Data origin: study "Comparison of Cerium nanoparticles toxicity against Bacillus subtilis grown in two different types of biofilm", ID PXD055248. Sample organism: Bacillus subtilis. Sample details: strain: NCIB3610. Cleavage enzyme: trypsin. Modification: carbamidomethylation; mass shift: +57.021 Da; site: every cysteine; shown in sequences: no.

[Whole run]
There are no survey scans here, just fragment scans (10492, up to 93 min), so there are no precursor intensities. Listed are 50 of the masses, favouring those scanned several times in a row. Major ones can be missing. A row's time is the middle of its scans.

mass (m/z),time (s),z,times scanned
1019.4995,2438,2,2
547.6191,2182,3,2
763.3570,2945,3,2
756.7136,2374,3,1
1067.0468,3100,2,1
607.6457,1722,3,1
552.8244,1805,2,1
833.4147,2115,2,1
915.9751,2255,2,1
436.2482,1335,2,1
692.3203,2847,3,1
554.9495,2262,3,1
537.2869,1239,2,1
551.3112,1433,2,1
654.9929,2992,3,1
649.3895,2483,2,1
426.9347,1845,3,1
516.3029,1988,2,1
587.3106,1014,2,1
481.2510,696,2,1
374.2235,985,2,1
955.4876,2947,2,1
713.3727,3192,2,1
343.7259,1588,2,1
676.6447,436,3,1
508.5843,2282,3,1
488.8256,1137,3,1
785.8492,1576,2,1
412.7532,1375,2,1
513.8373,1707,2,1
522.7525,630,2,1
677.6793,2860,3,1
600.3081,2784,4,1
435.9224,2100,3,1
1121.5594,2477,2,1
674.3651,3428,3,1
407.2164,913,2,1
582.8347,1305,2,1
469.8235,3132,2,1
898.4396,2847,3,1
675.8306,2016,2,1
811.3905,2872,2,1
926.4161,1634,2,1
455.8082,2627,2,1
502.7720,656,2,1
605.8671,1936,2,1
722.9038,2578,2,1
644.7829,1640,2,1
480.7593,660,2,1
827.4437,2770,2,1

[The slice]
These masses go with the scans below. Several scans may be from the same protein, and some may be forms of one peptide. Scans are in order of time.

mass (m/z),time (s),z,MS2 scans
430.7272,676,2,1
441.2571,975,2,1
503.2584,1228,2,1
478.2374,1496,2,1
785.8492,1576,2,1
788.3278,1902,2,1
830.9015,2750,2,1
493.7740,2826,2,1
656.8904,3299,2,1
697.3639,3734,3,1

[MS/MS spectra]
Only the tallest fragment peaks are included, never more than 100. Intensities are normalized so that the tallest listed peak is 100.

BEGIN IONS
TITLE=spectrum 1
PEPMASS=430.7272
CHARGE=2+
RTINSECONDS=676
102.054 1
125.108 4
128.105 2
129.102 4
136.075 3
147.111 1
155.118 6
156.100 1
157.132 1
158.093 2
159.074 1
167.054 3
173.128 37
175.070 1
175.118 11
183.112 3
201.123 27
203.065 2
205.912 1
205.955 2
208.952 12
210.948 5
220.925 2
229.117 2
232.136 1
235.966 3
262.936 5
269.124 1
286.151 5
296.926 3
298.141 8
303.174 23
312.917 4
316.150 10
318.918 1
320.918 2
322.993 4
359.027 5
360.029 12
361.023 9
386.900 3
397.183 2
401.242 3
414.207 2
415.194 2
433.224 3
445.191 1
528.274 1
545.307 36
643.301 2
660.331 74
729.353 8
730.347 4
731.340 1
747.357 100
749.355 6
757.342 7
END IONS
Assigned peaks:
102.05 immonium E
158.09 y1-NH3
173.13 a2
175.07 int. SD-CO
175.12 y1
183.11 b2-H2O
201.12 b2
203.07 int. SD
229.12 int. DI
286.15 y2-NH3
298.14 b3-H2O
303.17 y2
316.15 b3
414.21 y3-H2O
415.19 y3-NH3
445.19 int. SDIE
528.27 y4-NH3
545.31 y4
643.30 y5-NH3
660.33 y5
729.35 y6-H2O
730.35 y6-NH3
747.36 y6
Proposed sequence: LSDIEQR (confidence 0.99)
Source protein: Acetoin:2,6-dichlorophenolindophenol oxidoreductase subunit alpha (acoA, O31404)

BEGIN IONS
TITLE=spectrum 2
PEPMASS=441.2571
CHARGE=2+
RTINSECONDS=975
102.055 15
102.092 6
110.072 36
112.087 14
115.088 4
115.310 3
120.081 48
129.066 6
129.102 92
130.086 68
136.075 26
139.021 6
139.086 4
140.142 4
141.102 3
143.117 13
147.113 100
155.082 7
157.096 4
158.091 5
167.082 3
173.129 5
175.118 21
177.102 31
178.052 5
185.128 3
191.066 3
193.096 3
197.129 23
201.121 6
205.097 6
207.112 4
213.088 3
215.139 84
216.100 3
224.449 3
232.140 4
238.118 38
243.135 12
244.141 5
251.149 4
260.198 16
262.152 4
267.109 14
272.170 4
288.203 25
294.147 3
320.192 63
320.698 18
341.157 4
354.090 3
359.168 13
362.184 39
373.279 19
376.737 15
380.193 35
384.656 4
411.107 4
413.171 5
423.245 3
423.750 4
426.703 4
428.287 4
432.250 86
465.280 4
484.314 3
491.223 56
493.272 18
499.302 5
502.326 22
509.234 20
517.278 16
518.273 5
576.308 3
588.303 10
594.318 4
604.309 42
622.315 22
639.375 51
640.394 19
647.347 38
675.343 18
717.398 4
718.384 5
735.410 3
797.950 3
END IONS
Assigned peaks:
102.06 a1
110.07 immonium H
129.10 y1-H2O
130.09 y1-NH3
147.11 y1
215.14 a2
243.14 b2
251.15 int. IH
260.20 y2
267.11 int. HE
320.19 y5++
362.18 b3-H2O
373.28 y3
376.74 y6++
380.19 b3
432.25 precursor-H2O++
484.31 y4-H2O
491.22 b4-H2O
502.33 y4
509.23 b4
604.31 b5-H2O
622.32 b5
639.38 y5
717.40 b6-H2O
735.41 b6
Proposed sequence: EIHELIK (confidence 0.99)
Source protein: Biotin carboxyl carrier protein of acetyl-CoA carboxylase (accB, P49786)

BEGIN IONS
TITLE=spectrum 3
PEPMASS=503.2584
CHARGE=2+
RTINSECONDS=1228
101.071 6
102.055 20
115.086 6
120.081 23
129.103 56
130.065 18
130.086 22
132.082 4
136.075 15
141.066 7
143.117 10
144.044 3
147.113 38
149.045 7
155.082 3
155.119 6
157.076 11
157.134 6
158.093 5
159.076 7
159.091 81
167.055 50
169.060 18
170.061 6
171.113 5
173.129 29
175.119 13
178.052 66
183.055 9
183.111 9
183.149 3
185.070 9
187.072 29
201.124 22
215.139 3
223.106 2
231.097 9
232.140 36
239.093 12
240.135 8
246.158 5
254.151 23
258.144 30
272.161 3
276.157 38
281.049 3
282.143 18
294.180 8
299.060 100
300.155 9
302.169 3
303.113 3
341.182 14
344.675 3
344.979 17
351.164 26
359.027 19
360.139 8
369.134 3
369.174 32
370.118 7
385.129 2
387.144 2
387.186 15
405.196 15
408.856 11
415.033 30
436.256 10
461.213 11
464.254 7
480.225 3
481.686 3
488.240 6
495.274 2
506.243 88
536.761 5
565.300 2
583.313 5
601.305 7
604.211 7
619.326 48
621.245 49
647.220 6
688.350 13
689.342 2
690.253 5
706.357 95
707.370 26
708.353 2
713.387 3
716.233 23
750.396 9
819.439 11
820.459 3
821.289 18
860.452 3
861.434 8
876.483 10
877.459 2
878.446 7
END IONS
Assigned peaks:
102.06 a1
129.10 y1-H2O
130.09 y1-NH3
147.11 y1
159.08 a2
169.06 b2-H2O
187.07 b2
258.14 y2-H2O
272.16 a3
276.16 y2
282.14 b3-H2O
300.16 b3
302.17 int. SLT
344.68 y6-H2O++
360.14 int. TEE
369.17 b4-H2O
387.19 b4
405.20 y3
488.24 y4-H2O
506.24 y4
583.31 b6-H2O
619.33 y5
688.35 y6-H2O
689.34 y6-NH3
706.36 y6
819.44 y7
876.48 y8
Proposed sequence: EGLSLTEEK (confidence 0.99)
Source protein: Acetoin:2,6-dichlorophenolindophenol oxidoreductase subunit alpha (acoA, O31404)

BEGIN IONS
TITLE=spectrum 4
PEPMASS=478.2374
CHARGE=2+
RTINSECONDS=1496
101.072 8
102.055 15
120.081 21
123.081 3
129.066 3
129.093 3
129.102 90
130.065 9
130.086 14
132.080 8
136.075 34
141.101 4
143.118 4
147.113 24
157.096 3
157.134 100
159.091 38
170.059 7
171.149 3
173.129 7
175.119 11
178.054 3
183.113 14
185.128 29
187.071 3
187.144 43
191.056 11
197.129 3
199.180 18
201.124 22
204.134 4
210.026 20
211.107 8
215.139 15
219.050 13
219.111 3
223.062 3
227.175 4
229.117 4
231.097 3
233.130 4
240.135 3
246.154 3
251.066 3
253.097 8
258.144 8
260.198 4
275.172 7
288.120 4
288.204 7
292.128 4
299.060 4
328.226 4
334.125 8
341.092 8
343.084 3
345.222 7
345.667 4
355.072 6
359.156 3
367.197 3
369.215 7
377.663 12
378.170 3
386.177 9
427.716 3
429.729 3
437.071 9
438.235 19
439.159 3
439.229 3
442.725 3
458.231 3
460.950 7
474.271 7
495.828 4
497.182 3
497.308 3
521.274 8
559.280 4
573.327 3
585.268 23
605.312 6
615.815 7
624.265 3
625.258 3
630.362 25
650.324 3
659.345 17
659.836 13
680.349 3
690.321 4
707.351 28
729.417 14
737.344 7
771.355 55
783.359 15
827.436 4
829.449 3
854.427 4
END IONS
Assigned peaks:
101.07 immonium Q
129.10 y1-H2O
130.09 y1-NH3
136.08 immonium Y
147.11 y1
157.13 a2
159.09 immonium W
185.13 b2
258.14 y2-NH3
275.17 y2
377.66 y5-NH3++
386.18 y5++
438.24 y3
442.73 y6++
497.18 int. WM(ox)Y
521.27 y4-CH4SO
585.27 y4
707.35 y5-CH4SO
771.36 y5
Proposed sequence: ALWM(ox)YQK (confidence 0.99)
Source protein: Acetoin:2,6-dichlorophenolindophenol oxidoreductase subunit alpha (acoA, O31404)

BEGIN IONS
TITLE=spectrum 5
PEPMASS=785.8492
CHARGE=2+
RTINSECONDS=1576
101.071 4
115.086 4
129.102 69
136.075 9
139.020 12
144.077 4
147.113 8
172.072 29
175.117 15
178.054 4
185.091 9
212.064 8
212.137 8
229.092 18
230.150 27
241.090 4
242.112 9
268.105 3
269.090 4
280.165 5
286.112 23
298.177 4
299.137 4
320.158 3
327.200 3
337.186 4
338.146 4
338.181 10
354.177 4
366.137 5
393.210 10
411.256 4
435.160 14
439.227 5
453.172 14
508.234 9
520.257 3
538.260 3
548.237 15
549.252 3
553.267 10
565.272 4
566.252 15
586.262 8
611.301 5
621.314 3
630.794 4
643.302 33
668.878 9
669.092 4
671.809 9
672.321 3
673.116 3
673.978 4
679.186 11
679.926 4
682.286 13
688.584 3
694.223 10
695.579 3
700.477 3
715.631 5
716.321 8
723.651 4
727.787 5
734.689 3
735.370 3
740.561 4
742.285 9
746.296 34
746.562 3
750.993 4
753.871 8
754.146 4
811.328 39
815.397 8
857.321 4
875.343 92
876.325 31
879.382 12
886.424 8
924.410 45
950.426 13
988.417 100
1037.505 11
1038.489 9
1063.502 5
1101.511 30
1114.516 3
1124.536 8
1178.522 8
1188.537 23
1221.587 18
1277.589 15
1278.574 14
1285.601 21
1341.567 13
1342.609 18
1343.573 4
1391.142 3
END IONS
Assigned peaks:
136.08 immonium Y
144.08 a2
172.07 b2
175.12 y1
185.09 int. PS
212.06 b3-NH3
229.09 b3
242.11 int. GPS
268.11 b4-H2O
269.09 b4-NH3
280.17 int. PSL-H2O
286.11 b4
298.18 int. PSL
299.14 int. GGPS
338.18 y2
366.14 b5-NH3
411.26 int. PSLI
439.23 y3
453.17 b6-NH3
565.27 b7-H2O
566.25 b7-NH3
586.26 y4
611.30 y10-CH4SO++
643.30 y10++
671.81 y11++
746.30 y5
857.32 y6-H2O
875.34 y6
988.42 y7
1037.51 y8-CH4SO
1101.51 y8
1124.54 y9-CH4SO
1188.54 y9
1221.59 y10-CH4SO
1285.60 y10
1342.61 y11
Proposed sequence: NGGGPSLIECM(ox)TYR (confidence 0.90)
Source protein: Acetoin:2,6-dichlorophenolindophenol oxidoreductase subunit alpha (acoA, O31404)

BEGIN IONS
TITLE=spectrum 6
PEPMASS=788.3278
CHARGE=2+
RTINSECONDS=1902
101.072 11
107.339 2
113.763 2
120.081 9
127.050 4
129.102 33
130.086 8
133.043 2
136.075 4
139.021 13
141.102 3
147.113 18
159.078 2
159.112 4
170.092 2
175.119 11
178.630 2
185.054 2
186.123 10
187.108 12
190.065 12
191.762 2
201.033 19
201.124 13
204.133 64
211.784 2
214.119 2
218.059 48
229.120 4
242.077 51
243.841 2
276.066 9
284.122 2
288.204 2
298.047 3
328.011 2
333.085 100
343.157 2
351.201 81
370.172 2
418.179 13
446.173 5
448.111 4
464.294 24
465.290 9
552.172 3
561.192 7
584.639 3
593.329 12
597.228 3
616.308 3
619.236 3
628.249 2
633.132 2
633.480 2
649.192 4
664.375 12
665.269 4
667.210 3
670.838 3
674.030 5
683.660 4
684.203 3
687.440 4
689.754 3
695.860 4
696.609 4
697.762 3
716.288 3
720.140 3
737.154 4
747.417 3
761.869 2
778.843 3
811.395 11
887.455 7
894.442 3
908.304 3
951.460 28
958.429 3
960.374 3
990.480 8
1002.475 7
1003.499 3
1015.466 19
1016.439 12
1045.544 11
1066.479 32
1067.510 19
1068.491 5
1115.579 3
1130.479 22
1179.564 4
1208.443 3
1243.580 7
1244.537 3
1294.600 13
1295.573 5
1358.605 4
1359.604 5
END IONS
Assigned peaks:
120.08 immonium F
129.10 y1-H2O
130.09 y1-NH3
133.04 immonium C(cam)
147.11 y1
186.12 y2-H2O
187.11 y2-NH3
190.07 a2
201.12 int. DL-CO
204.13 y2
218.06 b2
229.12 int. DL
276.07 int. CD
333.09 b3
351.20 y3
418.18 a4
446.17 b4
464.29 y4
561.19 b5
593.33 y5
664.38 y6
811.40 y7
894.44 y8-CH4SO
951.46 y9-CH4SO
958.43 y8
1015.47 y9
1130.48 y10
1243.58 y11
1294.60 y12-CH4SO
1358.61 y12
1359.60 y12 M+1
Proposed sequence: GCDLDGM(ox)M(ox)AEIFGK (confidence 0.99)
Source protein: Acetoin:2,6-dichlorophenolindophenol oxidoreductase subunit alpha (acoA, O31404)

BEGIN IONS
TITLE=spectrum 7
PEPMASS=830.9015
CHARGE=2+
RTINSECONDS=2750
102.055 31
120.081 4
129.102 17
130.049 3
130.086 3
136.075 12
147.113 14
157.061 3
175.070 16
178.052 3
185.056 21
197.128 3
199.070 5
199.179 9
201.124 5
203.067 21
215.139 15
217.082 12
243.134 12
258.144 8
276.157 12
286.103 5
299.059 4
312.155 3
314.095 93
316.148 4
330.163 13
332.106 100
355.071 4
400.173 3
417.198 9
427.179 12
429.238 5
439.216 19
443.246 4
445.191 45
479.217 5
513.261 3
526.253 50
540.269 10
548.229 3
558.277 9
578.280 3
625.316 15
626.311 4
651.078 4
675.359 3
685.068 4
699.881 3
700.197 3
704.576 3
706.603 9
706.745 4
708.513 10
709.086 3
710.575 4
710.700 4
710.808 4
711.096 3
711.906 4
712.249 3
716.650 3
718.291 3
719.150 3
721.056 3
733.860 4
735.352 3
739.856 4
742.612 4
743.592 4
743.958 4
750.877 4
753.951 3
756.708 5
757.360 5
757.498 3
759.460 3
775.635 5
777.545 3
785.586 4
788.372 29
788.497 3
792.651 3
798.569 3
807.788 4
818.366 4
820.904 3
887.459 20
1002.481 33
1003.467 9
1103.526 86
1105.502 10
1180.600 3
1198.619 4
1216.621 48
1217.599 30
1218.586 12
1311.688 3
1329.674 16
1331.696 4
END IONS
Assigned peaks:
102.06 immonium E
129.10 y1-H2O
130.09 y1-NH3
136.08 immonium Y
147.11 y1
175.07 a2
185.06 b2-H2O
197.13 int. LT-H2O
199.07 int. SE-H2O
203.07 b2
215.14 int. LT
217.08 int. SE
243.13 int. EL
258.14 y2-H2O
276.16 y2
314.10 b3-H2O
316.15 int. TDV
332.11 b3
417.20 a4
427.18 b4-H2O
429.24 int. LTDV
439.22 y3
445.19 b4
479.22 int. TDVY
526.25 y4
540.27 b5-H2O
558.28 b5
625.32 y5
788.37 y6
887.46 y7
1002.48 y8
1103.53 y9
1198.62 y10-H2O
1216.62 y10
1311.69 y11-H2O
1329.67 y11
Proposed sequence: DSELLTDVYVSYEK (confidence 0.99)
Source protein: Acetoin:2,6-dichlorophenolindophenol oxidoreductase subunit alpha (acoA, O31404)

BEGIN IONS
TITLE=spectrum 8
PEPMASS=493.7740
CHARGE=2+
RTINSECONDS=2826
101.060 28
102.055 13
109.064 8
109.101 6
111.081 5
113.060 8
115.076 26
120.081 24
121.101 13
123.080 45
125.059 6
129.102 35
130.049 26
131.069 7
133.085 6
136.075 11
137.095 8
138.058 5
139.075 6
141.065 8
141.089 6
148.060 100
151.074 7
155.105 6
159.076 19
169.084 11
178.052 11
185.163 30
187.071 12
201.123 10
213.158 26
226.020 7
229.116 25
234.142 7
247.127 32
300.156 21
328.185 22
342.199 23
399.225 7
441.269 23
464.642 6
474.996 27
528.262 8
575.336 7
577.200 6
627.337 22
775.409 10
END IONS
Assigned peaks:
102.06 immonium E
130.05 y1-H2O
148.06 y1
159.08 a2
185.16 int. IV-CO
187.07 b2
213.16 int. IV
229.12 y2-H2O
247.13 y2
300.16 b3
328.19 int. VEV
342.20 y3-H2O
399.23 b4
441.27 y4-H2O
528.26 b5
627.34 b6
Proposed sequence: GEIVEVLVE (confidence 0.99)
Source protein: Biotin carboxyl carrier protein of acetyl-CoA carboxylase (accB, P49786)

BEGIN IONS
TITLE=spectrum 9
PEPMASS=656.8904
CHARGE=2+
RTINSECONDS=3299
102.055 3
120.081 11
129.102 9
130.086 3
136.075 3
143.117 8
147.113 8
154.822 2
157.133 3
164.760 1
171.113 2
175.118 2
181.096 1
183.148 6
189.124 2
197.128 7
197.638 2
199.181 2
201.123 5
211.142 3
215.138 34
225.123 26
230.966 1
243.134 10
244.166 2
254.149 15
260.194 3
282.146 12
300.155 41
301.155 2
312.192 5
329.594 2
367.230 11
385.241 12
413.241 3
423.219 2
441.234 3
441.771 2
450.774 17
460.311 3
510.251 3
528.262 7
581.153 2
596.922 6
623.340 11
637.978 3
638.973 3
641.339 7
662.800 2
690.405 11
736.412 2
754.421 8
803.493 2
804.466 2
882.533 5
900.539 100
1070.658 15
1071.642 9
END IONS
Assigned peaks:
102.06 a1
129.10 y1-H2O
130.09 y1-NH3
143.12 int. LG-CO
147.11 y1
171.11 int. LG
201.12 int. SI
215.14 a2
225.12 b2-H2O
243.13 b2
260.19 y2
282.15 b3-H2O
300.16 b3
312.19 int. PLT
413.24 b4
441.23 int. PLTE
441.77 y8-H2O++
450.77 y8++
460.31 y4
690.41 y6
803.49 y7
882.53 y8-H2O
900.54 y8
1070.66 y10
Proposed sequence: ELGLPLTESIIK (confidence 0.99)
Source protein: Probable rhamnogalacturonan acetylesterase YesY (yesY, O31528)

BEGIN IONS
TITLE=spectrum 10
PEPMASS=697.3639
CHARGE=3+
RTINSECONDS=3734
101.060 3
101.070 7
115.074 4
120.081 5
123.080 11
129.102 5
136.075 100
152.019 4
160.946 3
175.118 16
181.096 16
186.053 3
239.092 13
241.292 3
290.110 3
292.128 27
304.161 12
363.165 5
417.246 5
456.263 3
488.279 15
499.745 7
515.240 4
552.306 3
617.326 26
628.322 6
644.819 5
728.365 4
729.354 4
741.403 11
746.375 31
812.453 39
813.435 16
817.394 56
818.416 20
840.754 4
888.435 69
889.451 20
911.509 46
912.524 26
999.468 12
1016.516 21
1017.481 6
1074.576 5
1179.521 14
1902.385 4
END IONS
Assigned peaks:
101.07 immonium Q
136.08 immonium Y
175.12 y1
292.13 int. YQ
304.16 y2
363.17 int. YQA
417.25 y3
456.26 b9++
488.28 y4
499.75 y9-H2O++
515.24 b5
617.33 y5
628.32 b6
728.37 y6-H2O
729.35 y6-NH3
741.40 b7
746.38 y6
812.45 b8
817.39 y7
888.44 y8
911.51 b9
999.47 y9-NH3
1016.52 y9
1074.58 b10
Proposed sequence: VDGKDILAVYQAAEEAIER (confidence 0.99)
Source protein: Acetoin:2,6-dichlorophenolindophenol oxidoreductase subunit alpha (acoA, O31404)

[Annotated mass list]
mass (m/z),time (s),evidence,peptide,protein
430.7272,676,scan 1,LSDIEQR,acoA
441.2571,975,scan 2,EIHELIK,accB
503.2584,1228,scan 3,EGLSLTEEK,acoA
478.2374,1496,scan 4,ALWM(ox)YQK,acoA
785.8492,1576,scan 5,NGGGPSLIECM(ox)TYR,acoA
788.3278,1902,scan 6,GCDLDGM(ox)M(ox)AEIFGK,acoA
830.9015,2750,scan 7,DSELLTDVYVSYEK,acoA
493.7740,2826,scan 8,GEIVEVLVE,accB
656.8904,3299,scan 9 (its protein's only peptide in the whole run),ELGLPLTESIIK,yesY (rests on one peptide)
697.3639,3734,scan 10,VDGKDILAVYQAAEEAIER,acoA

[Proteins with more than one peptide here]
- Scans 1, 3, 4, 5, 6, 7 and 10: 7 peptides of Acetoin:2,6-dichlorophenolindophenol oxidoreductase subunit alpha (acoA, O31404). These scans cover residues 7-22, 83-96, 213-231, 234-247, 291-297 and 317-330 of its 333 residues.
- Scans 2 and 8: 2 peptides of Biotin carboxyl carrier protein of acetyl-CoA carboxylase (accB, P49786). These scans cover residues 6-12 and 134-142 of its 159 residues.